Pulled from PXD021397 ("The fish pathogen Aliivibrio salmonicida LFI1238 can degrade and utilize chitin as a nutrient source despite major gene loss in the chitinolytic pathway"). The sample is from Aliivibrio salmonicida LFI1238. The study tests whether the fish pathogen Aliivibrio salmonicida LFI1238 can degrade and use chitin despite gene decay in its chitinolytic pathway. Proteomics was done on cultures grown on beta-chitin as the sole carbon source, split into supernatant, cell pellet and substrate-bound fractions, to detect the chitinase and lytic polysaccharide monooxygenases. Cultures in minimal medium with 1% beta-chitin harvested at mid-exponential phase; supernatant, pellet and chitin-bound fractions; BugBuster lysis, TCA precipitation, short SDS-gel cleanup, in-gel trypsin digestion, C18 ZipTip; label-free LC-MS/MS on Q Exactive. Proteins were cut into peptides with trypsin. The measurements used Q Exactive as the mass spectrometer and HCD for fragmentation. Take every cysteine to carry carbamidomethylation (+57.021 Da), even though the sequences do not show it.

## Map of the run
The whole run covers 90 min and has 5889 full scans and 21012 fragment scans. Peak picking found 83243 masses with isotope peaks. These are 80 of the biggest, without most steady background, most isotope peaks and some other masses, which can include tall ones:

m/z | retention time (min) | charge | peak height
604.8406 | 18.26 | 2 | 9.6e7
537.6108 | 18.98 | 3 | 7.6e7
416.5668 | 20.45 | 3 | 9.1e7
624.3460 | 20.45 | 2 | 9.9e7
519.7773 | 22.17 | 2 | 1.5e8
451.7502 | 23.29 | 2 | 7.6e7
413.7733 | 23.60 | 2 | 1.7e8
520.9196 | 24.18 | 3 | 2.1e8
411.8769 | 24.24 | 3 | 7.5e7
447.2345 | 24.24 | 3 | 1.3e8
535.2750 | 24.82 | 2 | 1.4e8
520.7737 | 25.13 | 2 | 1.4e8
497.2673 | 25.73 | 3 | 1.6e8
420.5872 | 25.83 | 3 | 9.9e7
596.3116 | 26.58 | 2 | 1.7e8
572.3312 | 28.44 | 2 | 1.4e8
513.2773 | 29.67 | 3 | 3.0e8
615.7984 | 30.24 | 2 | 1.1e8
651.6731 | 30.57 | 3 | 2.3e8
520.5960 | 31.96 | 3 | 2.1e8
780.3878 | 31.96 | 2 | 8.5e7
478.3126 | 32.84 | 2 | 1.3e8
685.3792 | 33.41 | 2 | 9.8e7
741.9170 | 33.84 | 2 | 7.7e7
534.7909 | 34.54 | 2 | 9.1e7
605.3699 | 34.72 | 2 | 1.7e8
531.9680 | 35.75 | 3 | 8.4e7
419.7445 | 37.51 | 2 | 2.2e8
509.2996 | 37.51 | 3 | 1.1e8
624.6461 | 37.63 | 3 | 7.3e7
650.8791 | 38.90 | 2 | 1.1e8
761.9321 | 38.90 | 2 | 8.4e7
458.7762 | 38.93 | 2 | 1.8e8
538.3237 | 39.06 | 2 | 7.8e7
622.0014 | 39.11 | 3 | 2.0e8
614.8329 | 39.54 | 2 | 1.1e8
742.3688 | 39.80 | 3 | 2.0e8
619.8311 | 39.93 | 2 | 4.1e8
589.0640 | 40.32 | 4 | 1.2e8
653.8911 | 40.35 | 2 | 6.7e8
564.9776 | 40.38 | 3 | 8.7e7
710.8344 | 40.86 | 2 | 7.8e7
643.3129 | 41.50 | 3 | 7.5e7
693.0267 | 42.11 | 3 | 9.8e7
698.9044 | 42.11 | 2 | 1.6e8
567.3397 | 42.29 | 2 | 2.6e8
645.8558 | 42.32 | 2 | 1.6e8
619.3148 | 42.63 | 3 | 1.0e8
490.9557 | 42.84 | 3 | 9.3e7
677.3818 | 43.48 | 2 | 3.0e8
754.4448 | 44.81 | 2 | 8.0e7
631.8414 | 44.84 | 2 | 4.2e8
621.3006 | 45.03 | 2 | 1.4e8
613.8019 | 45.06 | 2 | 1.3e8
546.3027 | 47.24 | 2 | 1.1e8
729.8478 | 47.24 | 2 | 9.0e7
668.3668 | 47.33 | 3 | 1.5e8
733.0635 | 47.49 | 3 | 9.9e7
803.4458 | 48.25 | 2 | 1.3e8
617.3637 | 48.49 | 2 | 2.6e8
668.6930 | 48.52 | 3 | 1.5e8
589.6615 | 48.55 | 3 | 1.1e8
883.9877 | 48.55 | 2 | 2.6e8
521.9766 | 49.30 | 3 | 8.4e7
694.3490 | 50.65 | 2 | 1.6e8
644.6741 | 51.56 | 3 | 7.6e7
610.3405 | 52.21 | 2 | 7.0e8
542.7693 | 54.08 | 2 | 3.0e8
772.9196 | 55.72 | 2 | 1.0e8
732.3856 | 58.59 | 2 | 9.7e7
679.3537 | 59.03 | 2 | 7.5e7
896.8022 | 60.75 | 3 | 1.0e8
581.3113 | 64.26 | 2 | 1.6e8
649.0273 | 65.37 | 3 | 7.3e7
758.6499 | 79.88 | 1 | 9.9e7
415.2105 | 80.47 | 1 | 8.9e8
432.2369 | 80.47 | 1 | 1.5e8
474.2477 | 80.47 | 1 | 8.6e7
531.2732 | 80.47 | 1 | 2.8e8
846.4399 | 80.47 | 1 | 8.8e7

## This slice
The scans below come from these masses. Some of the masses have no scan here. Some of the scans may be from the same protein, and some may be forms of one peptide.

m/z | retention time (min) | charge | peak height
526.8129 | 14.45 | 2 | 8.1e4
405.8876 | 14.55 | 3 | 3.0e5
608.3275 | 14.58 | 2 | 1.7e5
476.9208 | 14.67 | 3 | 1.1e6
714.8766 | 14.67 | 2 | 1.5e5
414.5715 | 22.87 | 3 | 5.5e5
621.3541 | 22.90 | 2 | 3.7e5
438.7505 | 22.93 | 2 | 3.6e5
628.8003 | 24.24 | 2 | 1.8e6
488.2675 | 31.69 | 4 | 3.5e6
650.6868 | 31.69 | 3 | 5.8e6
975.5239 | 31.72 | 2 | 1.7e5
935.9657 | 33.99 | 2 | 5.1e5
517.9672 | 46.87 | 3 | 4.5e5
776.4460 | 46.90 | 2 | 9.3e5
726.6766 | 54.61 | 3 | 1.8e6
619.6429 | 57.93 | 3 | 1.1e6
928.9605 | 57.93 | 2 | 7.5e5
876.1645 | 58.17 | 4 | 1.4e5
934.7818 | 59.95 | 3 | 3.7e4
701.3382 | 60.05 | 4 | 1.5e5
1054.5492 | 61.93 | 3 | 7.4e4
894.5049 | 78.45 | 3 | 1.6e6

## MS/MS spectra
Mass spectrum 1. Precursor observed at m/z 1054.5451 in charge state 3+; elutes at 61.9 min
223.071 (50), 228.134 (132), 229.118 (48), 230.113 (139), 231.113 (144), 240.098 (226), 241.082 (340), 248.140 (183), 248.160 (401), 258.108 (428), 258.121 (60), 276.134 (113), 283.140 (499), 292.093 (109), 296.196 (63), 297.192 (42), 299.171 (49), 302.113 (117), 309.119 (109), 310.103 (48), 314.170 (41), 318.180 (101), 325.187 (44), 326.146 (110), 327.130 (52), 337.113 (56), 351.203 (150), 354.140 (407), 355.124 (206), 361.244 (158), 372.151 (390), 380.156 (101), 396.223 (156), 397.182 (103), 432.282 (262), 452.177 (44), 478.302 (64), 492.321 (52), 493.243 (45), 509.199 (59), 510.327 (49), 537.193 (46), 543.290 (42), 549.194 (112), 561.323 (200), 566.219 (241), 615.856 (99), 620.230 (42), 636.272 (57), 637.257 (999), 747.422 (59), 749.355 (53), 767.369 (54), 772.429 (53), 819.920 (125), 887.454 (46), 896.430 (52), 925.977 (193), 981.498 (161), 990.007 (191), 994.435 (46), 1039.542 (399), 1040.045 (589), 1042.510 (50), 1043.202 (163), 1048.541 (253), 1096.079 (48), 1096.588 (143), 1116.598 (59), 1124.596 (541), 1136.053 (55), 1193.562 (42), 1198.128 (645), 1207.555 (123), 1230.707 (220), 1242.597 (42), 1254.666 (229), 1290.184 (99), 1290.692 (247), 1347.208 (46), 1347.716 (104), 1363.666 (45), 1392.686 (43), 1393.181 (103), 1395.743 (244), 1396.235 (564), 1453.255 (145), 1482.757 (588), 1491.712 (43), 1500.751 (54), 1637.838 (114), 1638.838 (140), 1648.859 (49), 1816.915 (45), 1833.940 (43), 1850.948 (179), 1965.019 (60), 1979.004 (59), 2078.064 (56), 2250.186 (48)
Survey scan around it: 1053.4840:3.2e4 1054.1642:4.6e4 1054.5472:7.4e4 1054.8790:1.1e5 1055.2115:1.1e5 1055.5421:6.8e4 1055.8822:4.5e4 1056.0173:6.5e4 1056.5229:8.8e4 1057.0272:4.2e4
Labelled peaks:
m/z 248.160: y2+
m/z 361.244: y3+
m/z 432.282: y4+
m/z 561.323: y5+
m/z 747.422: y7+
m/z 1230.707: y11+
m/z 615.856: y11++
m/z 1637.838: y14+
m/z 1850.948: y17+
m/z 925.977: y17++
m/z 1979.004: y18+
m/z 990.007: y18++
m/z 2078.064: y19+
m/z 1039.542: y19++
m/z 1096.079: y20++
m/z 1124.596: y21++
m/z 1198.128: y22++
m/z 1254.666: y23++
m/z 1290.184: y24++
m/z 1347.208: y25++
m/z 1395.743: y26++
m/z 258.108: b2+
m/z 372.151: b3+
m/z 767.369: b7+
m/z 981.498: y18-NH3++
m/z 240.098: b2-H2O+
m/z 241.082: b2-NH3+
m/z 354.140: b3-H2O+
m/z 355.124: b3-NH3+
m/z 452.177: b4-NH3+
m/z 566.219: b5-NH3+
m/z 636.272: b6-H2O+
m/z 637.257: b6-NH3+
m/z 749.355: b7-H2O+
m/z 896.430: b8-H2O+
m/z 1392.686: b26-NH3++
m/z 230.113: a2+
m/z 1048.541: precursor-H2O+++
m/z 228.134: internal VQ
m/z 229.118: internal DL
m/z 283.140: internal PNA
m/z 299.171: internal NAL
m/z 314.170: internal EAL
m/z 318.180: internal LFG
m/z 326.146: internal NPN
m/z 396.223: internal PNAL
m/z 397.182: internal NPNA
m/z 543.290: internal PNALF
m/z 1040.045: y19++ isotope
m/z 1290.692: y24++ isotope
m/z 1347.716: y25++ isotope
m/z 1393.181: b26-NH3++ isotope
m/z 1396.235: y26++ isotope
m/z 1638.838: y14+ isotope
Rank 1: QENPNALFGIVQGGVYEDLRDVSVEALTK (99%)
Source protein: Queuine tRNA-ribosyltransferase (tgt, B6EK65)

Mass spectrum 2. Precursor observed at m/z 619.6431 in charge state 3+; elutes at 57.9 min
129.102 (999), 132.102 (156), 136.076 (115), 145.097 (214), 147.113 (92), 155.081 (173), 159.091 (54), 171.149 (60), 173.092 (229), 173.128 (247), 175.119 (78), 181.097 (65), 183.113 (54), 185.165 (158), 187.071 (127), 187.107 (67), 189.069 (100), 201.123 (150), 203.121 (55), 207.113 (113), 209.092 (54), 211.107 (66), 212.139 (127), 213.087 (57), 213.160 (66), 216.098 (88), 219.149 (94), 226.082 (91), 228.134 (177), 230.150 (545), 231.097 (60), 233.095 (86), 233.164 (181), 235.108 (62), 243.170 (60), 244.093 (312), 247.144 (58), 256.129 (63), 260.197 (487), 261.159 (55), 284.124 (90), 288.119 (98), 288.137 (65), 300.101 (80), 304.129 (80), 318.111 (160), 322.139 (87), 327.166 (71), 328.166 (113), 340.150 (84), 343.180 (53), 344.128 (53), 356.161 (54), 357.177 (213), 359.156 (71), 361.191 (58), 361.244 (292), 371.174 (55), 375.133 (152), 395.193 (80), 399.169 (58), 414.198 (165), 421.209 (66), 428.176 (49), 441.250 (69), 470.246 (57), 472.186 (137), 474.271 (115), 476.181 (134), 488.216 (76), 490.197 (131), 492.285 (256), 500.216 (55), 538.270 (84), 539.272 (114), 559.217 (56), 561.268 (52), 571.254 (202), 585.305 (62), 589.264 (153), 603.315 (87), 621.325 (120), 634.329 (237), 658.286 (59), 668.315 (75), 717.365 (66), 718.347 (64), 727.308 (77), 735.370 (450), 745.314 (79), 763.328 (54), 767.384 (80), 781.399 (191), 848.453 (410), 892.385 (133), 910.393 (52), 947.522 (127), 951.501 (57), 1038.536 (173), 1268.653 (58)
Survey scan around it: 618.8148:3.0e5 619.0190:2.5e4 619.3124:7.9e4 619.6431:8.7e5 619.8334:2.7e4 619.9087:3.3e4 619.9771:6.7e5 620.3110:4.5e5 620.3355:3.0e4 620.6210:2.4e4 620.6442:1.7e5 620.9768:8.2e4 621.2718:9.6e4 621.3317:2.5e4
Labelled peaks:
m/z 132.102: y1+
m/z 260.197: y2+
m/z 361.244: y3+
m/z 492.285: y4+
m/z 621.325: y5+
m/z 735.370: y6+
m/z 848.453: y7+
m/z 947.522: y8+
m/z 1268.653: y11+
m/z 173.092: b2+
m/z 359.156: b4+
m/z 490.197: b5+
m/z 589.264: b6+
m/z 763.328: b8+
m/z 910.393: b9+
m/z 243.170: y2-NH3+
m/z 474.271: y4-H2O+
m/z 603.315: y5-H2O+
m/z 717.365: y6-H2O+
m/z 718.347: y6-NH3+
m/z 155.081: b2-H2O+
m/z 284.124: b3-H2O+
m/z 472.186: b5-H2O+
m/z 571.254: b6-H2O+
m/z 658.286: b7-H2O+
m/z 745.314: b8-H2O+
m/z 892.385: b9-H2O+
m/z 145.097: a2+
m/z 561.268: a6+
m/z 288.119: internal TEG
m/z 288.137: internal GMV
m/z 300.101: internal EGM-H2O
m/z 304.129: internal SSF-H2O
m/z 318.111: internal EGM
m/z 322.139: internal SSF
m/z 343.180: internal MTK-H2O
m/z 357.177: internal LNE
m/z 361.191: internal MTK
m/z 375.133: internal NEM
m/z 421.209: internal VSSF
m/z 476.181: internal NEMT
m/z 488.216: internal LNEM
Rank 1: ATEGMVSSFVLNEMTKL (99%)
Source protein: ABM domain-containing protein (VSAL_I1588, B6ELV5)

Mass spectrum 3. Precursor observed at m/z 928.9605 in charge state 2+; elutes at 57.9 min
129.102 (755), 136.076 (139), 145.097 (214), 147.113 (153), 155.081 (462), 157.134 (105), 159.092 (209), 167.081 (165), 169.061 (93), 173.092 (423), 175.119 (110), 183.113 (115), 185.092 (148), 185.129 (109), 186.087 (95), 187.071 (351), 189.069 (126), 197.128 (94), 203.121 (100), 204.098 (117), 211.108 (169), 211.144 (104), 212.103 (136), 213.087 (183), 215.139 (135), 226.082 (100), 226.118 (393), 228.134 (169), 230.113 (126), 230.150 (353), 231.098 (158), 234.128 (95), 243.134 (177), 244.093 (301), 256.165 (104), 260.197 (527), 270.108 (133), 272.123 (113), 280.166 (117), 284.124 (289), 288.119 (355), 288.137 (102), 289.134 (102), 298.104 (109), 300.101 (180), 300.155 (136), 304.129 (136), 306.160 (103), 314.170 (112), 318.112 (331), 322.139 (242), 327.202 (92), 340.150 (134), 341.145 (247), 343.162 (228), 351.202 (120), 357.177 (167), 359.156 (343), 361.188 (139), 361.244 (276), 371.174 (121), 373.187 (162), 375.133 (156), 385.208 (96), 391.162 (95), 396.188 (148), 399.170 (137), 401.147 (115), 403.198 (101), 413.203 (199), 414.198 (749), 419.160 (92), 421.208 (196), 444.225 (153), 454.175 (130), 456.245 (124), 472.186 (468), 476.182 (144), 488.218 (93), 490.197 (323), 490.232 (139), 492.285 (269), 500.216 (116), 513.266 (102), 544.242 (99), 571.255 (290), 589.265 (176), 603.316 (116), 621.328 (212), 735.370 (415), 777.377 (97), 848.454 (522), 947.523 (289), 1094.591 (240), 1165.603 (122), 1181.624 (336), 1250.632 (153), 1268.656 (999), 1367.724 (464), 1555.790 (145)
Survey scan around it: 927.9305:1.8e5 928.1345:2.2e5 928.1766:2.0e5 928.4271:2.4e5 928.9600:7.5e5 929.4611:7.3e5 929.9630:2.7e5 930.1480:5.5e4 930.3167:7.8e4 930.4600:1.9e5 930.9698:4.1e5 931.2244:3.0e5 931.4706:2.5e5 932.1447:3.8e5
The same neutral mass as scan 2, in a different charge state and at about the same time. The peaks in common include that scan's y2+, y3+, y4+, y5+, y6+, y7+, y8+ and y11+.
Labelled peaks:
m/z 260.197: y2+
m/z 361.244: y3+
m/z 492.285: y4+
m/z 621.328: y5+
m/z 735.370: y6+
m/z 848.454: y7+
m/z 947.523: y8+
m/z 1094.591: y9+
m/z 1181.624: y10+
m/z 1268.656: y11+
m/z 1367.724: y12+
m/z 1555.790: y14+
m/z 173.092: b2+
m/z 359.156: b4+
m/z 490.197: b5+
m/z 589.265: b6+
m/z 603.316: y5-H2O+
m/z 155.081: b2-H2O+
m/z 284.124: b3-H2O+
m/z 341.145: b4-H2O+
m/z 472.186: b5-H2O+
m/z 571.255: b6-H2O+
m/z 145.097: a2+
m/z 270.108: internal TEG-H2O
m/z 288.119: internal TEG
m/z 288.137: internal GMV
m/z 300.101: internal EGM-H2O
m/z 304.129: internal SSF-H2O
m/z 318.112: internal EGM
m/z 322.139: internal SSF
m/z 327.202: internal VLN
m/z 357.177: internal LNE
m/z 361.188: internal MTK
m/z 375.133: internal NEM
m/z 419.160: internal TEGM
m/z 421.208: internal VSSF
m/z 456.245: internal VLNE
m/z 476.182: internal NEMT
m/z 488.218: internal LNEM
m/z 490.232: internal EMTK
Rank 1: ATEGMVSSFVLNEMTKL (99%)
Source protein: ABM domain-containing protein (VSAL_I1588, B6ELV5)

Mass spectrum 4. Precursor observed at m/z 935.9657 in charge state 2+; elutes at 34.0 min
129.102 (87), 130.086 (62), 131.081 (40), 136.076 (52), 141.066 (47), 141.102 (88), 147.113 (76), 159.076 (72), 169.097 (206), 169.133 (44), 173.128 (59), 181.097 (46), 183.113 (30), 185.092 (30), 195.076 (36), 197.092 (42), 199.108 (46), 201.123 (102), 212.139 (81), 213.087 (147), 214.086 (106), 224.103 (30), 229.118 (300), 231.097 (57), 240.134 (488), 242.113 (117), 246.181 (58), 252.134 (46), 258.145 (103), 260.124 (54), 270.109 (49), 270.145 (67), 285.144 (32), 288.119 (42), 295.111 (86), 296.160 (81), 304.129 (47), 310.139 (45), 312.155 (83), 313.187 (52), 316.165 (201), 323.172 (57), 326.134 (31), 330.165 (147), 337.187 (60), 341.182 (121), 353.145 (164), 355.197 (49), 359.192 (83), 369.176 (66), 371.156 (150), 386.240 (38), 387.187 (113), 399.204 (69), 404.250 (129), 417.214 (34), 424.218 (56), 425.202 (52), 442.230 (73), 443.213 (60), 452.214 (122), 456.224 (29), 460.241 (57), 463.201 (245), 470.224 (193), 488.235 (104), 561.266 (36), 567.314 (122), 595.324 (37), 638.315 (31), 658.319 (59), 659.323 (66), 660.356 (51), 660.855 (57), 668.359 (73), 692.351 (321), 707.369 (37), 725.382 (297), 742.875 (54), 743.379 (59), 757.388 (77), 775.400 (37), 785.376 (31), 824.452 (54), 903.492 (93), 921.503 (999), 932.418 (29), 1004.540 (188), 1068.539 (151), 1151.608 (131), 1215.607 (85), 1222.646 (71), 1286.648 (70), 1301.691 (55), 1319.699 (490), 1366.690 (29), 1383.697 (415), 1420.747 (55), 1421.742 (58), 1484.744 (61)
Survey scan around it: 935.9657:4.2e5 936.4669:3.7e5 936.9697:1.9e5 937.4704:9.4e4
Labelled peaks:
m/z 147.113: y1+
m/z 246.181: y2+
m/z 404.250: y4+
m/z 567.314: y5+
m/z 668.359: y6+
m/z 725.382: y7+
m/z 824.452: y8+
m/z 921.503: y9+
m/z 1068.539: y10+
m/z 1215.607: y11+
m/z 1286.648: y12+
m/z 1383.697: y13+
m/z 692.351: y13++
m/z 1484.744: y14+
m/z 742.875: y14++
m/z 159.076: b2+
m/z 258.145: b3+
m/z 387.187: b4+
m/z 488.235: b5+
m/z 129.102: y1-H2O+
m/z 130.086: y1-NH3+
m/z 386.240: y4-H2O+
m/z 707.369: y7-H2O+
m/z 903.492: y9-H2O+
m/z 1004.540: y10-CH4SO+
m/z 1151.608: y11-CH4SO+
m/z 1222.646: y12-CH4SO+
m/z 1319.699: y13-CH4SO+
m/z 660.356: y13-CH4SO++
m/z 1420.747: y14-CH4SO+
m/z 141.066: b2-H2O+
m/z 240.134: b3-H2O+
m/z 369.176: b4-H2O+
m/z 470.224: b5-H2O+
m/z 638.315: b7-H2O+
m/z 785.376: b8-H2O+
m/z 932.418: b9-H2O+
m/z 131.081: a2+
m/z 359.192: a4+
m/z 460.241: a5+
m/z 141.102: internal PA-CO
m/z 169.097: internal PA
m/z 173.128: internal TV-CO
m/z 181.097: internal TP-H2O
m/z 183.113: internal TV-H2O
m/z 199.108: internal TP
m/z 201.123: internal TV
m/z 213.087: internal ET-H2O
m/z 229.118: internal VE
m/z 231.097: internal ET
m/z 252.134: internal TPA-H2O
m/z 270.145: internal TPA
m/z 295.111: internal FM[Oxidation]
m/z 312.155: internal TVE-H2O
m/z 316.165: internal PAF
m/z 330.165: internal TVE
m/z 355.197: internal PVGT
m/z 417.214: internal TPAF
m/z 463.201: internal PAFM[Oxidation]
m/z 659.323: internal PAFM[Oxidation]PV
m/z 136.076: immonium Y
m/z 660.855: y13-CH4SO++ isotope
m/z 743.379: y14++ isotope
m/z 1421.742: y14-CH4SO+ isotope
Rank 1: GTVETPAFM[Oxidation]PVGTYGTVK (99%)
Source protein: Queuine tRNA-ribosyltransferase (tgt, B6EK65)

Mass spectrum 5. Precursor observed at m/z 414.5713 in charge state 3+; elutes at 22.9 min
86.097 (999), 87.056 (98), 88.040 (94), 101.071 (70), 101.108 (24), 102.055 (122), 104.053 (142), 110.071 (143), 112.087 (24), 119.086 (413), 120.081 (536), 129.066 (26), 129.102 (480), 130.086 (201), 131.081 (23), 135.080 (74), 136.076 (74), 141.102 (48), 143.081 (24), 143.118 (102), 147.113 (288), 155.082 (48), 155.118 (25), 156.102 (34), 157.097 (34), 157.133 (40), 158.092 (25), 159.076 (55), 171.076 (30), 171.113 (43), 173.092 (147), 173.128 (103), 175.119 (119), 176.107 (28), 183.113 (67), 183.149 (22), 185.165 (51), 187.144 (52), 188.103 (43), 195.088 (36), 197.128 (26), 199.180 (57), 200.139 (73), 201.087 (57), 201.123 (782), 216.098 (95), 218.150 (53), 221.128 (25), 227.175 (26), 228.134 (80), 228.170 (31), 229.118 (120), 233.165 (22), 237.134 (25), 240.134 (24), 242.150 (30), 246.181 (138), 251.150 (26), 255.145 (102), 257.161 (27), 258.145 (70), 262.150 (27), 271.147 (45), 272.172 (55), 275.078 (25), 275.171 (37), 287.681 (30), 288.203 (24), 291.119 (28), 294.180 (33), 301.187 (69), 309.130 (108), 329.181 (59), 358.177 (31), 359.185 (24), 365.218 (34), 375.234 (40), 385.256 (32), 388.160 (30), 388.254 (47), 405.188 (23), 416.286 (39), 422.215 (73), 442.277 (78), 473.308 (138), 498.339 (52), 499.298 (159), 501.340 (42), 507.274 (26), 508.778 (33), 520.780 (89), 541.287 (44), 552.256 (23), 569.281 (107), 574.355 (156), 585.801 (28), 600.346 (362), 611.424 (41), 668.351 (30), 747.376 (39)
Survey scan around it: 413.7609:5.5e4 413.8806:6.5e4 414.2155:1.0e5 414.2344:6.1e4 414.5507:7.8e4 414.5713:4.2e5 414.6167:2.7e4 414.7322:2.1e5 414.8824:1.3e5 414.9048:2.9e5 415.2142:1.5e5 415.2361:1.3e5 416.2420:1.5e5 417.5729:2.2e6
Labelled peaks:
m/z 147.113: y1+
m/z 246.181: y2+
m/z 416.286: y4+
m/z 473.308: y5+
m/z 574.355: y6+
m/z 287.681: y6++
m/z 309.130: b3+
m/z 422.215: b4+
m/z 569.281: b5+
m/z 668.351: b6+
m/z 129.102: y1-H2O+
m/z 130.086: y1-NH3+
m/z 228.170: y2-H2O+
m/z 291.119: b3-H2O+
m/z 405.188: b4-NH3+
m/z 552.256: b5-NH3+
m/z 87.056: a1+
m/z 541.287: a5+
m/z 216.098: internal TGG
m/z 228.134: internal GGI
m/z 240.134: internal VTG-H2O
m/z 258.145: internal VTG
m/z 329.181: internal TGGI
m/z 86.097: immonium L/I
m/z 101.108: immonium K
m/z 110.071: immonium H
m/z 120.081: immonium F
Rank 1: NGHLFVTGGIVK (99%)
Source protein: Queuine tRNA-ribosyltransferase (tgt, B6EK65)

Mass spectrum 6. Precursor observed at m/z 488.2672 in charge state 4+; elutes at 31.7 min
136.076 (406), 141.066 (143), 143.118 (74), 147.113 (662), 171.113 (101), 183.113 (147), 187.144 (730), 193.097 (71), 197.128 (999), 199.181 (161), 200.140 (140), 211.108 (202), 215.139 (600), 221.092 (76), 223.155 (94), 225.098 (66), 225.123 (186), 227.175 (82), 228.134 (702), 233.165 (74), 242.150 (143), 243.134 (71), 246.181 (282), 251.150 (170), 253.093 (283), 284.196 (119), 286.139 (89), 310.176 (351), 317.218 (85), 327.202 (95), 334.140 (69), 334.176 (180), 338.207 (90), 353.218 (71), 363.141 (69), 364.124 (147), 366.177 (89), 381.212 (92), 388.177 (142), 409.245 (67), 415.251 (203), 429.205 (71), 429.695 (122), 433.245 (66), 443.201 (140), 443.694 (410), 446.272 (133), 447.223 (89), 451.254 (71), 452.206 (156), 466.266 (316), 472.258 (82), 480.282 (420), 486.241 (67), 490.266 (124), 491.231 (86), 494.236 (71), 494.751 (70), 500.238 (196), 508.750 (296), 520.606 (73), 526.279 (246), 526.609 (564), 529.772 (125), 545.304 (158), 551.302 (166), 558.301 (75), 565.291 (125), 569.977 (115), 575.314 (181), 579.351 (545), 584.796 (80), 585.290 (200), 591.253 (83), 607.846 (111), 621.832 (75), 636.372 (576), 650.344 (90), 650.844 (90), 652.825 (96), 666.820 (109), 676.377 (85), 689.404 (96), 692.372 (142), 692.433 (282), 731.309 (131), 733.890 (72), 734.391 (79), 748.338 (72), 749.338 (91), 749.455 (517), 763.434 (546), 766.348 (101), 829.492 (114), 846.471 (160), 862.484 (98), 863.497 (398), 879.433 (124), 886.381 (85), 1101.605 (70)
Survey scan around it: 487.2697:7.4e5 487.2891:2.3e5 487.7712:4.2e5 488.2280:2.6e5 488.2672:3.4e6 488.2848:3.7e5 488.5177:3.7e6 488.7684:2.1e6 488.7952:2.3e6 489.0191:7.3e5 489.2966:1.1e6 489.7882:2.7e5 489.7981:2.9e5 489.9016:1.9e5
Labelled peaks:
m/z 147.113: y1+
m/z 246.181: y2+
m/z 409.245: y3+
m/z 466.266: y4+
m/z 579.351: y5+
m/z 692.433: y6+
m/z 829.492: y7+
m/z 415.251: y7++
m/z 1101.605: y10+
m/z 551.302: y10++
m/z 607.846: y11++
m/z 676.377: y12++
m/z 451.254: y12+++
m/z 733.890: y13++
m/z 569.977: y15+++
m/z 243.134: b2+
m/z 225.123: b2-H2O+
m/z 338.207: b3-H2O+
m/z 215.139: a2+
m/z 284.196: internal LIG
m/z 334.176: internal IGY
m/z 366.177: internal DHL
m/z 433.245: internal IGYV
m/z 494.236: internal LQDH
m/z 136.076: immonium Y
m/z 734.391: y13++ isotope
Rank 1: ELLQDHLNSAHLIGYVK (99%)
Source protein: ABM domain-containing protein (VSAL_I1588, B6ELV5)
Further peaks fit a co-eluting peptide: INLGVGIYK [z=2] - b2+ 228.134, y2+ 310.176, y4+ 480.282, y6+ 636.372, y7+ 749.455, y8+ 863.497

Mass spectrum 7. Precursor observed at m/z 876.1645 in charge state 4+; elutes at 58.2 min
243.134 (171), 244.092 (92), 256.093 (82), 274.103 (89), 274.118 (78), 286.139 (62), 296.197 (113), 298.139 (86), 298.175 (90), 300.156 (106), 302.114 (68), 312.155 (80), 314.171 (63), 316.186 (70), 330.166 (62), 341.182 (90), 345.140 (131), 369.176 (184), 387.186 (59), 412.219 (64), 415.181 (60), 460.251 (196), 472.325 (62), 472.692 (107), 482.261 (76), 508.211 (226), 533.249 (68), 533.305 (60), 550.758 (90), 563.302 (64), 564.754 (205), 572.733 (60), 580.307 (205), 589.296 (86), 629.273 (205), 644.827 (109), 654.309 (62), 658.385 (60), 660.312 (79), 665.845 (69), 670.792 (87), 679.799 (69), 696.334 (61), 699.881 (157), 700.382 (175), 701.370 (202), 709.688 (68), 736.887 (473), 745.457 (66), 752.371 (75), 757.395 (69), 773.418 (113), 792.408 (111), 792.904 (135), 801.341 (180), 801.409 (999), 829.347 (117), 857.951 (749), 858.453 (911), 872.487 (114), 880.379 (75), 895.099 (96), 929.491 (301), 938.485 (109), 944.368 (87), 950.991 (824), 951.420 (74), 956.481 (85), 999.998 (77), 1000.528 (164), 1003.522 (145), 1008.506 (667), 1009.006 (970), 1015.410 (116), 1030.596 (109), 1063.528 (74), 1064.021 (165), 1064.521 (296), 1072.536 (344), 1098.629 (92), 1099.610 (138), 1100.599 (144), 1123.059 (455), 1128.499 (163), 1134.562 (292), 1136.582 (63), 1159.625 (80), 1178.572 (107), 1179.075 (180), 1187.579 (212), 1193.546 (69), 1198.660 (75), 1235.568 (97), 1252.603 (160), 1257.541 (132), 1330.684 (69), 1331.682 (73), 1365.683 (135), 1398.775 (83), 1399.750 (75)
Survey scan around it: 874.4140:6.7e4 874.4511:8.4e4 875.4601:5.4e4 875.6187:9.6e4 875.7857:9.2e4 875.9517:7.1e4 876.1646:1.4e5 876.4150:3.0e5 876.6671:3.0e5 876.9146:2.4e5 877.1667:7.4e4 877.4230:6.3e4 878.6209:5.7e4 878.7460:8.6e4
Labelled peaks:
m/z 460.251: y4+
m/z 589.296: y5+
m/z 580.307: y10++
m/z 644.827: y11++
m/z 701.370: y12++
m/z 736.887: y13++
m/z 801.409: y14++
m/z 857.951: y15++
m/z 950.991: y16++
m/z 1008.506: y17++
m/z 1072.536: y18++
m/z 1123.059: y19++
m/z 1187.579: y20++
m/z 829.347: b7+
m/z 415.181: b7++
m/z 472.692: b8++
m/z 1015.410: b9+
m/z 508.211: b9++
m/z 1128.499: b10+
m/z 564.754: b10++
m/z 1257.541: b11+
m/z 629.273: b11++
m/z 679.799: b12++
m/z 801.341: b14++
m/z 956.481: y8-NH3+
m/z 792.408: y14-H2O++
m/z 999.998: y17-NH3++
m/z 1063.528: y18-H2O++
m/z 1064.021: y18-NH3++
m/z 1178.572: y20-H2O++
m/z 1179.075: y20-NH3++
m/z 880.379: b8-CH4SO+
m/z 951.420: b9-CH4SO+
m/z 1193.546: b11-CH4SO+
m/z 670.792: b12-H2O++
m/z 243.134: internal LE
m/z 244.092: internal QD
m/z 274.118: internal DW-CO
m/z 286.139: internal VDA
m/z 300.156: internal DAL
m/z 302.114: internal DW
m/z 312.155: internal LES-H2O
m/z 314.171: internal ALE
m/z 330.166: internal LES
m/z 345.140: internal TQD
m/z 792.904: y14-H2O++ isotope
m/z 858.453: y15++ isotope
m/z 1009.006: y17++ isotope
m/z 1064.521: y18-NH3++ isotope
Rank 1: SDM[Oxidation]KHDVDALETQDWLEALESVVREEGVER (99%)
Source protein: Pyruvate dehydrogenase E1 component (aceE, B6ELF6)

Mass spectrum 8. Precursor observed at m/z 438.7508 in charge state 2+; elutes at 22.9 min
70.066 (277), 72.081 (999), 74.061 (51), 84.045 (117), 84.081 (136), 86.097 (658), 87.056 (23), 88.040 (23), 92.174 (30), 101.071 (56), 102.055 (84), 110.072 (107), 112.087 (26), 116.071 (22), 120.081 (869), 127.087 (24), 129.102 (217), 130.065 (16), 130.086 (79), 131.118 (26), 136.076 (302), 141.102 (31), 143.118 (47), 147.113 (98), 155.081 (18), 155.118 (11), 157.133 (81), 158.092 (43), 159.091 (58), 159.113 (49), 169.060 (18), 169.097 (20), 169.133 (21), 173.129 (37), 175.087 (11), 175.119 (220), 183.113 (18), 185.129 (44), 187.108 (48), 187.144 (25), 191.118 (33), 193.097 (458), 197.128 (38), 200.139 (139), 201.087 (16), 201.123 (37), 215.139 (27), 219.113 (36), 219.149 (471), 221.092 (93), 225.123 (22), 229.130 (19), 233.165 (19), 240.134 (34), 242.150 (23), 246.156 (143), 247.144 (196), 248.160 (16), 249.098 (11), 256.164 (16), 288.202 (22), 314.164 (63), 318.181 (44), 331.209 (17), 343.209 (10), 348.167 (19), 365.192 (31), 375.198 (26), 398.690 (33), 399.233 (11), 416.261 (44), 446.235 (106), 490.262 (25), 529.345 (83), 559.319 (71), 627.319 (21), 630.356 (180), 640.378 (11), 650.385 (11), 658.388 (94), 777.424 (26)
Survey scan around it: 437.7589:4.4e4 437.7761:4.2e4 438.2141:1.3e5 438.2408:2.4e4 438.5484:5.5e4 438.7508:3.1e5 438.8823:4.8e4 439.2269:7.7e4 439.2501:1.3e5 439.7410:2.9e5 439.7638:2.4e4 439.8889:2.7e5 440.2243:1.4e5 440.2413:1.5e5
Labelled peaks:
m/z 175.119: y1+
m/z 246.156: y2+
m/z 375.198: y3+
m/z 446.235: y4+
m/z 559.319: y5+
m/z 630.356: y6+
m/z 777.424: y7+
m/z 247.144: b2+
m/z 318.181: b3+
m/z 158.092: y1-NH3+
m/z 219.149: a2+
m/z 157.133: internal AI-CO
m/z 185.129: internal AI
m/z 191.118: internal FA-CO
m/z 201.087: internal AE
m/z 219.113: internal FA
m/z 256.164: internal AIA
m/z 72.081: immonium V
m/z 84.045: immonium E-H2O
m/z 86.097: immonium L/I
m/z 102.055: immonium E
m/z 112.087: immonium R-NH3
m/z 120.081: immonium F
Rank 1: VFAIAEAR (99%)
Source protein: Replicative DNA helicase (dnaB, B6ELK5)

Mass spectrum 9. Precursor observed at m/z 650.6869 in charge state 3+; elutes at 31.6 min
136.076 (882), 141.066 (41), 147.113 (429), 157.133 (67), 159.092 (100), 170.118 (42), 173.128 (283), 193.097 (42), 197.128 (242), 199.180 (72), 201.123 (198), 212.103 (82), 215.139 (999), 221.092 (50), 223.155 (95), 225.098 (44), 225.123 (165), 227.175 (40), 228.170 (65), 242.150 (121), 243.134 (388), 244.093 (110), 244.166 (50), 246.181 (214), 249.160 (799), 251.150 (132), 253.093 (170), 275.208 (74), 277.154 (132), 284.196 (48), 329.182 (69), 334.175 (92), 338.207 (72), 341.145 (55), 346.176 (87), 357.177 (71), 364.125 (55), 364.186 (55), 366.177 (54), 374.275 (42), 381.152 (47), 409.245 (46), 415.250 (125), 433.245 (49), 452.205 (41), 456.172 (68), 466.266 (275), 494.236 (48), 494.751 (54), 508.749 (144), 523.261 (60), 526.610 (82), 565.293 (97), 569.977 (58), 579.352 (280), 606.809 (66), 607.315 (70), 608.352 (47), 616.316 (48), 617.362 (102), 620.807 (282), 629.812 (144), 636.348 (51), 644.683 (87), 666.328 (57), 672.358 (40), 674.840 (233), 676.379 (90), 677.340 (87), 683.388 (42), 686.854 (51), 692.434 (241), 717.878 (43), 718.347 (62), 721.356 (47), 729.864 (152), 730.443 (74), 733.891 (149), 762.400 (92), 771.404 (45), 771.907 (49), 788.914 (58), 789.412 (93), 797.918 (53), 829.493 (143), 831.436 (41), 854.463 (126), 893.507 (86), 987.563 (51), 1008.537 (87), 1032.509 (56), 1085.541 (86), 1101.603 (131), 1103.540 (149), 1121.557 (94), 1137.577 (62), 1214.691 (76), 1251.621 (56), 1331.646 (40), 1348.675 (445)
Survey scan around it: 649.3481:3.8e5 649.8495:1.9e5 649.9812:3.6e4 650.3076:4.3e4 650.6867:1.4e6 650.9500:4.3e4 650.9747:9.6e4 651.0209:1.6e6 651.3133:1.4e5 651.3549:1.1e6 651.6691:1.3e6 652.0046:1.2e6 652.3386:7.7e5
The same neutral mass as scan 6, in a different charge state and at about the same time. Recurring here: that scan's y5+, y6+, y7+, y7++, y10+, y12++, y13++ and y15+++.
Labelled peaks:
m/z 147.113: y1+
m/z 246.181: y2+
m/z 409.245: y3+
m/z 466.266: y4+
m/z 579.352: y5+
m/z 692.434: y6+
m/z 829.493: y7+
m/z 415.250: y7++
m/z 987.563: y9+
m/z 1101.603: y10+
m/z 1214.691: y11+
m/z 676.379: y12++
m/z 733.891: y13++
m/z 797.918: y14++
m/z 854.463: y15++
m/z 569.977: y15+++
m/z 243.134: b2+
m/z 1121.557: b10+
m/z 629.812: b11++
m/z 771.404: b14++
m/z 228.170: y2-H2O+
m/z 788.914: y14-H2O++
m/z 789.412: y14-NH3++
m/z 225.123: b2-H2O+
m/z 338.207: b3-H2O+
m/z 718.347: b6-H2O+
m/z 831.436: b7-H2O+
m/z 1032.509: b9-H2O+
m/z 1103.540: b10-H2O+
m/z 620.807: b11-H2O++
m/z 762.400: b14-H2O++
m/z 215.139: a2+
m/z 644.683: precursor-H2O+++
m/z 193.097: internal GY-CO
m/z 199.180: internal LL-CO
m/z 221.092: internal GY
m/z 223.155: internal HL-CO
m/z 225.098: internal DH-CO
m/z 227.175: internal LL
m/z 242.150: internal LQ
m/z 244.093: internal QD
m/z 251.150: internal HL
m/z 253.093: internal DH
m/z 284.196: internal LIG
m/z 334.175: internal IGY
m/z 357.177: internal LQD
m/z 366.177: internal DHL
m/z 381.152: internal QDH
m/z 433.245: internal IGYV
m/z 494.236: internal LQDH
m/z 136.076: immonium Y
m/z 771.907: b14++ isotope
Rank 1: ELLQDHLNSAHLIGYVK (99%)
Source protein: ABM domain-containing protein (VSAL_I1588, B6ELV5)
Further peaks fit a co-eluting peptide: YISLQPNEDYINEVKK [z=3] - y2+ 275.208, b2+ 277.154, b3+ 364.186, y3+ 374.275, y5+ 617.362, y6+ 730.443, y7+ 893.507, y8+ 1008.537, y9+ 1137.577, y10+ 1251.621, y11+ 1348.675

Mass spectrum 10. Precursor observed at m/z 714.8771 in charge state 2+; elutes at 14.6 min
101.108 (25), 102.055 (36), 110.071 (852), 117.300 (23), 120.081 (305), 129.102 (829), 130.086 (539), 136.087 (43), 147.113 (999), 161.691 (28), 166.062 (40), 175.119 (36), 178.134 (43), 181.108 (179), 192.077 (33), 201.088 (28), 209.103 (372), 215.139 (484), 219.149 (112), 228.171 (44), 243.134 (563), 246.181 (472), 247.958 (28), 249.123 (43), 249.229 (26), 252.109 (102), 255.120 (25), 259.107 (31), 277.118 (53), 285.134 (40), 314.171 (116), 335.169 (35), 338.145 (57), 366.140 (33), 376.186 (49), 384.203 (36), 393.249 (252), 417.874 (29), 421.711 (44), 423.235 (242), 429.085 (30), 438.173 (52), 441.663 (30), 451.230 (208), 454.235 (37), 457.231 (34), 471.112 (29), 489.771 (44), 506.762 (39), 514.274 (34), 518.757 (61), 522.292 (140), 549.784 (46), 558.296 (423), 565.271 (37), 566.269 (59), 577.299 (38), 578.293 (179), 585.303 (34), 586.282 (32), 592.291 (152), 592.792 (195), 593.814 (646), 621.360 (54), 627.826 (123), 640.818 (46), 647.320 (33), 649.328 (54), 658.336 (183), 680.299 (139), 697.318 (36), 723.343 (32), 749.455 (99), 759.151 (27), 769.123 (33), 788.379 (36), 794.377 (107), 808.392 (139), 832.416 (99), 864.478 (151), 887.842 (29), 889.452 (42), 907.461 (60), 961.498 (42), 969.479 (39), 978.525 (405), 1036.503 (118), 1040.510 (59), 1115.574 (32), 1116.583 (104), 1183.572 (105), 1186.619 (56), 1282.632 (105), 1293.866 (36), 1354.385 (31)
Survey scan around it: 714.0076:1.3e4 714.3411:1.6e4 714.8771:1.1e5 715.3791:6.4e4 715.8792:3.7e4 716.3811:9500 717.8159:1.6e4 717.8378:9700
Labelled peaks:
m/z 147.113: y1+
m/z 246.181: y2+
m/z 393.249: y3+
m/z 522.292: y4+
m/z 621.360: y5+
m/z 749.455: y6+
m/z 864.478: y7+
m/z 978.525: y8+
m/z 489.771: y8++
m/z 1115.574: y9+
m/z 558.296: y9++
m/z 1186.619: y10+
m/z 593.814: y10++
m/z 658.336: y11++
m/z 243.134: b2+
m/z 314.171: b3+
m/z 451.230: b4+
m/z 565.271: b5+
m/z 680.299: b6+
m/z 808.392: b7+
m/z 907.461: b8+
m/z 454.235: b8++
m/z 1036.503: b9+
m/z 518.757: b9++
m/z 1183.572: b10+
m/z 592.291: b10++
m/z 1282.632: b11+
m/z 129.102: y1-H2O+
m/z 130.086: y1-NH3+
m/z 228.171: y2-H2O+
m/z 961.498: y8-NH3+
m/z 549.784: y9-NH3++
m/z 585.303: y10-NH3++
m/z 649.328: y11-H2O++
m/z 889.452: b8-H2O+
m/z 215.139: a2+
m/z 423.235: a4+
m/z 181.108: internal AH-CO
m/z 201.088: internal EA
m/z 209.103: internal AH
m/z 249.123: internal EF-CO
m/z 252.109: internal HN
m/z 259.107: internal EF-H2O
m/z 277.118: internal EF
m/z 338.145: internal EAH
m/z 376.186: internal VEF
m/z 438.173: internal AHND
m/z 101.108: immonium K
m/z 102.055: immonium E
m/z 110.071: immonium H
m/z 120.081: immonium F
m/z 592.792: b10++ isotope
Rank 1: IEAHNDKVEFVK (99%)
Source protein: ABM domain-containing protein (VSAL_I1588, B6ELV5)

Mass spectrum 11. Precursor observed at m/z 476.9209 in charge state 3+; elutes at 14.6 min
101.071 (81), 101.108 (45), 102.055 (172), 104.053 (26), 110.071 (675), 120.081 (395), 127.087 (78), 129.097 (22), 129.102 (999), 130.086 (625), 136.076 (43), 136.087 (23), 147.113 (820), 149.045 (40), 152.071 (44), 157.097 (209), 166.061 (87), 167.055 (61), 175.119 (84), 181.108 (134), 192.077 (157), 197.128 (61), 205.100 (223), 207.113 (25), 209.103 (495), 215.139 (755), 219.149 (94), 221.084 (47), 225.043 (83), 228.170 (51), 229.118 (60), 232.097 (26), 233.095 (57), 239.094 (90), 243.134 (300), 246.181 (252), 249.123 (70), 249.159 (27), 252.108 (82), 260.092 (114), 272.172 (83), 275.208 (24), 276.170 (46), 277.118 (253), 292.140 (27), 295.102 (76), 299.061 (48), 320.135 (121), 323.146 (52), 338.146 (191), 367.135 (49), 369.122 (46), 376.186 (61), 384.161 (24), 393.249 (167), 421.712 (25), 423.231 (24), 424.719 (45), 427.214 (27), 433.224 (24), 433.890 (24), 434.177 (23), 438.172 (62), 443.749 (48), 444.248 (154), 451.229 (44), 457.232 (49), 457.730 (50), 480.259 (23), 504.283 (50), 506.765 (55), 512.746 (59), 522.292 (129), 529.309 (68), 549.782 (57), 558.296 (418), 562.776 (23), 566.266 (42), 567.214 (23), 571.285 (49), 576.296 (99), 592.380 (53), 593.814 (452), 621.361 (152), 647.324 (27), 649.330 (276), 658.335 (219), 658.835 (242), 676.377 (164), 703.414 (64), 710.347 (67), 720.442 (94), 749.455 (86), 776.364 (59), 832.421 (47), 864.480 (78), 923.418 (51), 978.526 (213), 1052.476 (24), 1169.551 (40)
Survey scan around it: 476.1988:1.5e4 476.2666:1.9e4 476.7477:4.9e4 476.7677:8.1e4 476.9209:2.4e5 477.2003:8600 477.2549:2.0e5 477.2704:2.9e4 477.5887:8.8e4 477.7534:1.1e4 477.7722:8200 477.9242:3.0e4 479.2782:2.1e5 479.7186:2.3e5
Same neutral mass as scan 10, in a different charge state and at about the same time. The peaks in common include that scan's y4+, y5+, y6+, y7+, y8+, y9++, y10++ and y11++.
Labelled peaks:
m/z 147.113: y1+
m/z 246.181: y2+
m/z 393.249: y3+
m/z 197.128: y3++
m/z 522.292: y4+
m/z 621.361: y5+
m/z 749.455: y6+
m/z 864.480: y7+
m/z 978.526: y8+
m/z 558.296: y9++
m/z 593.814: y10++
m/z 658.335: y11++
m/z 243.134: b2+
m/z 451.229: b4+
m/z 129.102: y1-H2O+
m/z 130.086: y1-NH3+
m/z 228.170: y2-H2O+
m/z 504.283: y4-H2O+
m/z 549.782: y9-NH3++
m/z 649.330: y11-H2O++
m/z 215.139: a2+
m/z 423.231: a4+
m/z 181.108: internal AH-CO
m/z 209.103: internal AH
m/z 229.118: internal VE
m/z 249.123: internal EF-CO
m/z 252.108: internal HN
m/z 277.118: internal EF
m/z 320.135: internal EAH-H2O
m/z 323.146: internal AHN
m/z 338.146: internal EAH
m/z 367.135: internal HND
m/z 376.186: internal VEF
m/z 438.172: internal AHND
m/z 101.108: immonium K
m/z 102.055: immonium E
m/z 110.071: immonium H
m/z 120.081: immonium F
m/z 658.835: y11++ isotope
Rank 1: IEAHNDKVEFVK (99%)
Source protein: ABM domain-containing protein (VSAL_I1588, B6ELV5)

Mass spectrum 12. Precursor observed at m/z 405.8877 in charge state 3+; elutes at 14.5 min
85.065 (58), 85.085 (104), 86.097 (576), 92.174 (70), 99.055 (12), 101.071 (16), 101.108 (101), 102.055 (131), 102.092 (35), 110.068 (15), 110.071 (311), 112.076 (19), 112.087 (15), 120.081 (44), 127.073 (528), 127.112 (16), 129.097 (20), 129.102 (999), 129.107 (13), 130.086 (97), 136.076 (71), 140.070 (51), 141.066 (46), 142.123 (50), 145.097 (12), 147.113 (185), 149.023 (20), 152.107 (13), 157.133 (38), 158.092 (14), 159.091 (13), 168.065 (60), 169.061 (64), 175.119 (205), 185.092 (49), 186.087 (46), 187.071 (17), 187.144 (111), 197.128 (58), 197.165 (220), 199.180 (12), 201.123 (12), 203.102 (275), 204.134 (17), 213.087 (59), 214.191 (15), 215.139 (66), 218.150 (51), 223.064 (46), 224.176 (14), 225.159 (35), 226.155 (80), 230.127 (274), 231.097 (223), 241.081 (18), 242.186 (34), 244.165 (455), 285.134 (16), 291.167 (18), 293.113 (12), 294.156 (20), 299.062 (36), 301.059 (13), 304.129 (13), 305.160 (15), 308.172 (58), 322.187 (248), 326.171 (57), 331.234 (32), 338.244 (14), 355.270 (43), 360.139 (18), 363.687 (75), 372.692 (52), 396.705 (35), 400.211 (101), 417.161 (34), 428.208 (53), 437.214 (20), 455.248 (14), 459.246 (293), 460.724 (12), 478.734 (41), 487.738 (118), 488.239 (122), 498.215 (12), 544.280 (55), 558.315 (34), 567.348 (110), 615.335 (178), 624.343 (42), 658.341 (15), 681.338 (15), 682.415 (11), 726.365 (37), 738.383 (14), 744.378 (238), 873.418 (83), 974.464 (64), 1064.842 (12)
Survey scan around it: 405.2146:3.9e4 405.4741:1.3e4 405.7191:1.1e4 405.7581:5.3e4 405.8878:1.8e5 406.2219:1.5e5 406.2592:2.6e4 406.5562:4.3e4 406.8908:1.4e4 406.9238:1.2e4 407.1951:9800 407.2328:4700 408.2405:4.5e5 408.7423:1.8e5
Labelled peaks:
m/z 175.119: y1+
m/z 322.187: y2+
m/z 459.246: y3+
m/z 230.127: y3++
m/z 558.315: y4+
m/z 615.335: y5+
m/z 308.172: y5++
m/z 744.378: y6+
m/z 372.692: y6++
m/z 873.418: y7+
m/z 437.214: y7++
m/z 974.464: y8+
m/z 487.738: y8++
m/z 544.280: y9++
m/z 242.186: b2+
m/z 658.341: b6+
m/z 158.092: y1-NH3+
m/z 305.160: y2-NH3+
m/z 726.365: y6-H2O+
m/z 363.687: y6-H2O++
m/z 428.208: y7-H2O++
m/z 478.734: y8-H2O++
m/z 224.176: b2-H2O+
m/z 225.159: b2-NH3+
m/z 455.248: b4-NH3+
m/z 101.108: a1+
m/z 214.191: a2+
m/z 400.211: precursor-NH3+++
m/z 294.156: internal GVH
m/z 360.139: internal TEE
m/z 417.161: internal TEEG
m/z 86.097: immonium L/I
m/z 102.055: immonium E
m/z 110.071: immonium H
m/z 112.087: immonium R-NH3
m/z 120.081: immonium F
m/z 488.239: y8++ isotope
Rank 1: KITEEGVHFR (99%)
Source protein: Queuine tRNA-ribosyltransferase (tgt, B6EK65)

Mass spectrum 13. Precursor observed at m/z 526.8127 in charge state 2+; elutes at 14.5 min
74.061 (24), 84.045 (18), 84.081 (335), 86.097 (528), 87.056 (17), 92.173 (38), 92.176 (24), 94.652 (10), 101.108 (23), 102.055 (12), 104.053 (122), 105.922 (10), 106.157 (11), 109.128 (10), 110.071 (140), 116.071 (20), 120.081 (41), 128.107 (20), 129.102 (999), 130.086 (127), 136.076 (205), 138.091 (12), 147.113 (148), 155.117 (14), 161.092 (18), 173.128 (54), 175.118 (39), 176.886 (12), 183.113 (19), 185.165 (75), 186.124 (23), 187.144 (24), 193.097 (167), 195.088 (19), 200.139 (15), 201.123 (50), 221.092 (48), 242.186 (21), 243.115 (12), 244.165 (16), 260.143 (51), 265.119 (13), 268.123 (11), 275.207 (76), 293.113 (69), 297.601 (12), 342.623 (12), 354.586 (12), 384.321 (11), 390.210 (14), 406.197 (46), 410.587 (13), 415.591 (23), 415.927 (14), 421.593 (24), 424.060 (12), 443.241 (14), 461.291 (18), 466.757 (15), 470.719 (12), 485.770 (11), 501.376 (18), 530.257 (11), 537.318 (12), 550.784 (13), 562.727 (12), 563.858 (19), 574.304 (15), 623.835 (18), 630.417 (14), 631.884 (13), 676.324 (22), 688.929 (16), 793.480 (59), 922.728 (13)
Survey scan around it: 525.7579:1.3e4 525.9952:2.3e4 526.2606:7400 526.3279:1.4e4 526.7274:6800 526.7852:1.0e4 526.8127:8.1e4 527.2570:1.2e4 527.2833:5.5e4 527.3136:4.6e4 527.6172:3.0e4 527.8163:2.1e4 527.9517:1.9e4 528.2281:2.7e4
Labelled peaks:
m/z 147.113: y1+
m/z 275.207: y2+
m/z 501.376: y4+
m/z 630.417: y5+
m/z 793.480: y6+
m/z 461.291: y7++
m/z 260.143: b2+
m/z 129.102: y1-H2O+
m/z 130.086: y1-NH3+
m/z 243.115: b2-NH3+
m/z 406.197: internal YEL
m/z 84.045: immonium E-H2O
m/z 84.081: immonium K-NH3
m/z 86.097: immonium L/I
m/z 101.108: immonium K
m/z 102.055: immonium E
m/z 104.053: immonium M
m/z 136.076: immonium Y
Rank 1: MKYELIKK (99%)
Source protein: Queuine tRNA-ribosyltransferase (tgt, B6EK65)

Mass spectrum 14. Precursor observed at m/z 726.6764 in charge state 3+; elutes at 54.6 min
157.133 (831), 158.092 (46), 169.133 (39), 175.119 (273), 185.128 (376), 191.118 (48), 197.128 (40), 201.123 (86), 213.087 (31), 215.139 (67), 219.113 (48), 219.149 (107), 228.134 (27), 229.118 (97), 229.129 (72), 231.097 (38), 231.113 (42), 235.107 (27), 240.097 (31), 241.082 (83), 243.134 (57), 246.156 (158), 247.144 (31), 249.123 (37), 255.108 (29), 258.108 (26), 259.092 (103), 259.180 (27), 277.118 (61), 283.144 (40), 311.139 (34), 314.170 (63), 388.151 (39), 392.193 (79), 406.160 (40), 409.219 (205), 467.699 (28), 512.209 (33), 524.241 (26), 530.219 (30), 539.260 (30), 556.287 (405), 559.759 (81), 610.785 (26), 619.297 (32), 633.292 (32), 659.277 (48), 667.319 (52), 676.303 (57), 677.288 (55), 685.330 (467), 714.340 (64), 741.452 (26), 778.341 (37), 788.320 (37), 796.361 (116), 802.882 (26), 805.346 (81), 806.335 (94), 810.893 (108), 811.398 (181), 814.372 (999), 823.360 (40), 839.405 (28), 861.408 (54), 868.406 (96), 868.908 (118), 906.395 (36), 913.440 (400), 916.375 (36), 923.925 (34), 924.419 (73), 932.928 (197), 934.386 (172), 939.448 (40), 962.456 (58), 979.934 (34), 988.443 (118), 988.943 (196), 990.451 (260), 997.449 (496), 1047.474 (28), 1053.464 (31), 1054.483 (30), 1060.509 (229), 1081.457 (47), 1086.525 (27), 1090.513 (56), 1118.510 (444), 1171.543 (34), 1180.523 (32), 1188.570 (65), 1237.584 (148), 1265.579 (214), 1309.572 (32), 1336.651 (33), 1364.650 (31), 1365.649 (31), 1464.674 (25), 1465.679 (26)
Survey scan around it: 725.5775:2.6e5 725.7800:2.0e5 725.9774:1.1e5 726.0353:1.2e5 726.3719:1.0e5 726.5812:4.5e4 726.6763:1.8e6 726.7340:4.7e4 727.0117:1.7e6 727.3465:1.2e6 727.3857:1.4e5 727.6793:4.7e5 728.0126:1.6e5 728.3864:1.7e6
Labelled peaks:
m/z 175.119: y1+
m/z 246.156: y2+
m/z 409.219: y3+
m/z 556.287: y4+
m/z 685.330: y5+
m/z 814.372: y6+
m/z 913.440: y7+
m/z 1060.509: y8+
m/z 1188.570: y9+
m/z 1464.674: y11+
m/z 810.893: y12++
m/z 868.406: y13++
m/z 932.928: y14++
m/z 997.449: y15++
m/z 185.128: b2+
m/z 314.170: b3+
m/z 714.340: b6+
m/z 861.408: b7+
m/z 990.451: b8+
m/z 1118.510: b9+
m/z 559.759: b9++
m/z 1265.579: b10+
m/z 633.292: b10++
m/z 1364.650: b11+
m/z 158.092: y1-NH3+
m/z 229.129: y2-NH3+
m/z 392.193: y3-NH3+
m/z 539.260: y4-NH3+
m/z 667.319: y5-H2O+
m/z 796.361: y6-H2O+
m/z 1171.543: y9-NH3+
m/z 923.925: y14-H2O++
m/z 924.419: y14-NH3++
m/z 988.443: y15-H2O++
m/z 988.943: y15-NH3++
m/z 157.133: a2+
m/z 962.456: a8+
m/z 1090.513: a9+
m/z 1237.584: a10+
m/z 1336.651: a11+
m/z 201.123: internal VE-CO
m/z 215.139: internal LE-CO
m/z 219.149: internal FV-CO
m/z 229.118: internal VE
m/z 231.097: internal EE-CO
m/z 235.107: internal YA
m/z 240.097: internal EQ-H2O
m/z 241.082: internal EE-H2O
m/z 243.134: internal LE
m/z 247.144: internal FV
m/z 249.123: internal FE-CO
m/z 258.108: internal EQ
m/z 259.092: internal EE
m/z 277.118: internal FE
m/z 283.144: internal FY-CO
m/z 311.139: internal FY
m/z 388.151: internal EEF-H2O
m/z 406.160: internal EEF
m/z 530.219: internal EEDR
m/z 811.398: y12++ isotope
m/z 868.908: y13++ isotope
m/z 1365.649: b11+ isotope
m/z 1465.679: y11+ isotope
Rank 1: ALEEDRFEQFVEEFYAR (99%)
Source protein: Queuine tRNA-ribosyltransferase (tgt, B6EK65)

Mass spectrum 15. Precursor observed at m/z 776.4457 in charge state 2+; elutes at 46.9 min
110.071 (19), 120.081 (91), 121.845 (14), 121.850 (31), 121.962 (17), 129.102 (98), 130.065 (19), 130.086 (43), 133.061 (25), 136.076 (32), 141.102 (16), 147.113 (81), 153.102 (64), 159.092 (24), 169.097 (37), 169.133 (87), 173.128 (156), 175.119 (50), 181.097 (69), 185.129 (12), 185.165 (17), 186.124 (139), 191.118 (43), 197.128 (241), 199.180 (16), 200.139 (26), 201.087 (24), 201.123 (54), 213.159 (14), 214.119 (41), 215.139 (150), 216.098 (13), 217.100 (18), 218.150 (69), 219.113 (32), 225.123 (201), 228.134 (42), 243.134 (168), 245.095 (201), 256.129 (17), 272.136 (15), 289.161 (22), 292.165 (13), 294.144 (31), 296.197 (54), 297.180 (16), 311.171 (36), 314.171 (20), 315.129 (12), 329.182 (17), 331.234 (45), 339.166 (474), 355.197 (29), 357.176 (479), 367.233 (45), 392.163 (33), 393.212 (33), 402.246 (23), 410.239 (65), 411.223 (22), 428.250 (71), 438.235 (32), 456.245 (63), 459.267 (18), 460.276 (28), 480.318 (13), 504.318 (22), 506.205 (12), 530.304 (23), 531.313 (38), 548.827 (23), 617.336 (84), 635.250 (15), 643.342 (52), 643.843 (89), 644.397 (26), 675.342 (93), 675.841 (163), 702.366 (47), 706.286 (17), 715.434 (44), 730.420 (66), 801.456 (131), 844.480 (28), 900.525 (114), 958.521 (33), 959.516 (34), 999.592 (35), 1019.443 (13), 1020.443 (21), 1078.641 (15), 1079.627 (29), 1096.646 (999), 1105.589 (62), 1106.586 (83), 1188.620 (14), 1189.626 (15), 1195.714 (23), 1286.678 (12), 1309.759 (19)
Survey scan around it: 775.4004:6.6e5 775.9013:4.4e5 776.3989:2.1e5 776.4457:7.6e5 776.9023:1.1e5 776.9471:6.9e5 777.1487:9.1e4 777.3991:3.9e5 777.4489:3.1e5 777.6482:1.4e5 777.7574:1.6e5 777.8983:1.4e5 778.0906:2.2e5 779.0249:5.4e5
Labelled peaks:
m/z 175.119: y1+
m/z 289.161: y2+
m/z 402.246: y3+
m/z 530.304: y4+
m/z 617.336: y5+
m/z 730.420: y6+
m/z 801.456: y7+
m/z 900.525: y8+
m/z 999.592: y9+
m/z 1096.646: y10+
m/z 548.827: y10++
m/z 1195.714: y11+
m/z 1309.759: y12+
m/z 243.134: b2+
m/z 357.176: b3+
m/z 456.245: b4+
m/z 272.136: y2-NH3+
m/z 1078.641: y10-H2O+
m/z 1079.627: y10-NH3+
m/z 225.123: b2-H2O+
m/z 339.166: b3-H2O+
m/z 438.235: b4-H2O+
m/z 215.139: a2+
m/z 329.182: a3+
m/z 428.250: a4+
m/z 169.133: internal VP-CO
m/z 185.129: internal AL
m/z 186.124: internal NV-CO
m/z 197.128: internal VP
m/z 200.139: internal LN-CO
m/z 214.119: internal NV
m/z 216.098: internal SQ
m/z 228.134: internal LN
m/z 296.197: internal VPV
m/z 311.171: internal NVP
m/z 367.233: internal PVVA
m/z 410.239: internal NVPV
m/z 480.318: internal PVVAL
Rank 1: ELNVPVVALSQLNR (99%)
Source protein: Replicative DNA helicase (dnaB, B6ELK5)
Further peaks fit a co-eluting peptide: TVPM[Oxidation]FNEALAELAK [z=2] - y1+ 147.113, b2+ 201.123, y2+ 218.150, y3+ 331.234, y4+ 460.276, y5+ 531.313, y6+ 644.397, y7+ 715.434, y8+ 844.480, y9+ 958.521, y10+ 1105.589

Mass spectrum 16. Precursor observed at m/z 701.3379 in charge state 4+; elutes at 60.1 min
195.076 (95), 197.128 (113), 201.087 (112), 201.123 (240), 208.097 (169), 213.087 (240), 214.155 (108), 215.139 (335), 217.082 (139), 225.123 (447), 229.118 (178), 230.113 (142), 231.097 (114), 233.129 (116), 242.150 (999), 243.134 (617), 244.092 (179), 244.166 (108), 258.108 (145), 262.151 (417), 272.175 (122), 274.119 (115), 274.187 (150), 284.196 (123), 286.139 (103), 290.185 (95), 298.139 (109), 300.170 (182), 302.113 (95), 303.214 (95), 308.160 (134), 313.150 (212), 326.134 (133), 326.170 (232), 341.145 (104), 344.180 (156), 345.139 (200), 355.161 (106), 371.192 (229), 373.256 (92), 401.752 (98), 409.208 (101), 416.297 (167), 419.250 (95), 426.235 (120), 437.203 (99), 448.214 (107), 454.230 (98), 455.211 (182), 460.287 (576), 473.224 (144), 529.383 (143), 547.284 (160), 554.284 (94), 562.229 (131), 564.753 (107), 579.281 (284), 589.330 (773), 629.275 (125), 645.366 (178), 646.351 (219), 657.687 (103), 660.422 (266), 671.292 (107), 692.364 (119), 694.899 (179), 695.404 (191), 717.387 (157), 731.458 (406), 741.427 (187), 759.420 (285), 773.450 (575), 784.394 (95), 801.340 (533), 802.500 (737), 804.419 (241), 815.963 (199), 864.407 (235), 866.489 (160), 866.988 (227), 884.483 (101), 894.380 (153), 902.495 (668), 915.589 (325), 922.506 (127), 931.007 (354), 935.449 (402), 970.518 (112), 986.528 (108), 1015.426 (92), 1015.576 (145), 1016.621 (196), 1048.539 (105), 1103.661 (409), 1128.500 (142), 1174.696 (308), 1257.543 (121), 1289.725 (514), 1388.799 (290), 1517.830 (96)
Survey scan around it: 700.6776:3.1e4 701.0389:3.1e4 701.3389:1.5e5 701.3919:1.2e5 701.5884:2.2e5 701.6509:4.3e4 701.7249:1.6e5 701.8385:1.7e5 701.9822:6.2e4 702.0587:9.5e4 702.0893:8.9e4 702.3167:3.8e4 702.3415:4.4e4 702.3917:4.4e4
Compared with scan 7, this peptide measures about 699.31 Da lighter. The peaks in common include scan 7's b10+, b10++, b11+, b11++ and b14++.
Labelled peaks:
m/z 274.187: y2+
m/z 373.256: y3+
m/z 460.287: y4+
m/z 589.330: y5+
m/z 773.450: y7+
m/z 902.495: y8+
m/z 1015.576: y9+
m/z 1128.500: b10+
m/z 564.753: b10++
m/z 1257.543: b11+
m/z 629.275: b11++
m/z 801.340: b14++
m/z 894.380: b15++
m/z 884.483: y8-H2O+
m/z 286.139: internal VDA
m/z 326.170: internal LET-H2O
m/z 344.180: internal LET
m/z 345.139: internal TQD
Rank 1: SDM[Oxidation]KHDVDALETQDWLEALESVVR (90%)
Source protein: Pyruvate dehydrogenase E1 component (aceE, B6ELF6)
Further peaks fit a co-eluting peptide: LQETLEVDASTIAAMLLKR [z=3] - b2+ 242.150, y2+ 303.214, b3+ 371.192, y3+ 416.297, y4+ 529.383, y5+ 660.422, y6+ 731.458, y7+ 802.500, y9+ 1016.621, y10+ 1103.661, y11+ 1174.696, y12+ 1289.725, y13+ 1388.799, y14+ 1517.830

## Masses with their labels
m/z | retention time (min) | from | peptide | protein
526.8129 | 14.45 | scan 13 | MKYELIKK | tgt
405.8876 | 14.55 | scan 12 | KITEEGVHFR | tgt
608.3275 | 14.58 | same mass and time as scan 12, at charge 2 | KITEEGVHFR | tgt
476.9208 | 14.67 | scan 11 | IEAHNDKVEFVK | ABM domain-containing protein (B6ELV5)
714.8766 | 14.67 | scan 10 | IEAHNDKVEFVK | ABM domain-containing protein (B6ELV5)
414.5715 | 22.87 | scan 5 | NGHLFVTGGIVK | tgt
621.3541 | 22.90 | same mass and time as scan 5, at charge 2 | NGHLFVTGGIVK | tgt
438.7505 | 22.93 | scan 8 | VFAIAEAR | dnaB
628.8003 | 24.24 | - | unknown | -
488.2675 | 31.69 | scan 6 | ELLQDHLNSAHLIGYVK | ABM domain-containing protein (B6ELV5)
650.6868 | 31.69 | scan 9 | ELLQDHLNSAHLIGYVK | ABM domain-containing protein (B6ELV5)
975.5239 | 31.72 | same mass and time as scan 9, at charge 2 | ELLQDHLNSAHLIGYVK | ABM domain-containing protein (B6ELV5)
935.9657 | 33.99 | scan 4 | GTVETPAFM[Oxidation]PVGTYGTVK | tgt
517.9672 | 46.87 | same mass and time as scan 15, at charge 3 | ELNVPVVALSQLNR | dnaB
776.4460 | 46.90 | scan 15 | ELNVPVVALSQLNR | dnaB
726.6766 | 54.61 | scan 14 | ALEEDRFEQFVEEFYAR | tgt
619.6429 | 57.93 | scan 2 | ATEGMVSSFVLNEMTKL | ABM domain-containing protein (B6ELV5)
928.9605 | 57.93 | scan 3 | ATEGMVSSFVLNEMTKL | ABM domain-containing protein (B6ELV5)
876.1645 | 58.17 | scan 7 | SDM[Oxidation]KHDVDALETQDWLEALESVVREEGVER | aceE
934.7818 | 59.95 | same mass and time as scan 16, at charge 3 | SDM[Oxidation]KHDVDALETQDWLEALESVVR | aceE
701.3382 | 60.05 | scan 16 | SDM[Oxidation]KHDVDALETQDWLEALESVVR | aceE
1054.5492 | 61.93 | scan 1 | QENPNALFGIVQGGVYEDLRDVSVEALTK | tgt
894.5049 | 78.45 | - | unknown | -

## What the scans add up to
- Scans 1, 4, 5, 12, 13 and 14: 6 peptides of Queuine tRNA-ribosyltransferase (tgt, B6EK65). These scans cover residues 1-8, 22-39, 103-112, 176-204, 274-285 and 348-364 of its 375 residues.
- Scans 2, 3, 6, 9, 10 and 11: 3 peptides of ABM domain-containing protein (VSAL_I1588, B6ELV5). These scans cover residues 11-22 and 63-96 of its 96 residues.
- Scans 7 and 16: 2 peptides of Pyruvate dehydrogenase E1 component (aceE, B6ELF6). These scans cover residues 2-31 of its 887 residues.
- Scans 8 and 15: 2 peptides of Replicative DNA helicase (dnaB, B6ELK5). These scans cover residues 159-166 and 368-381 of its 465 residues.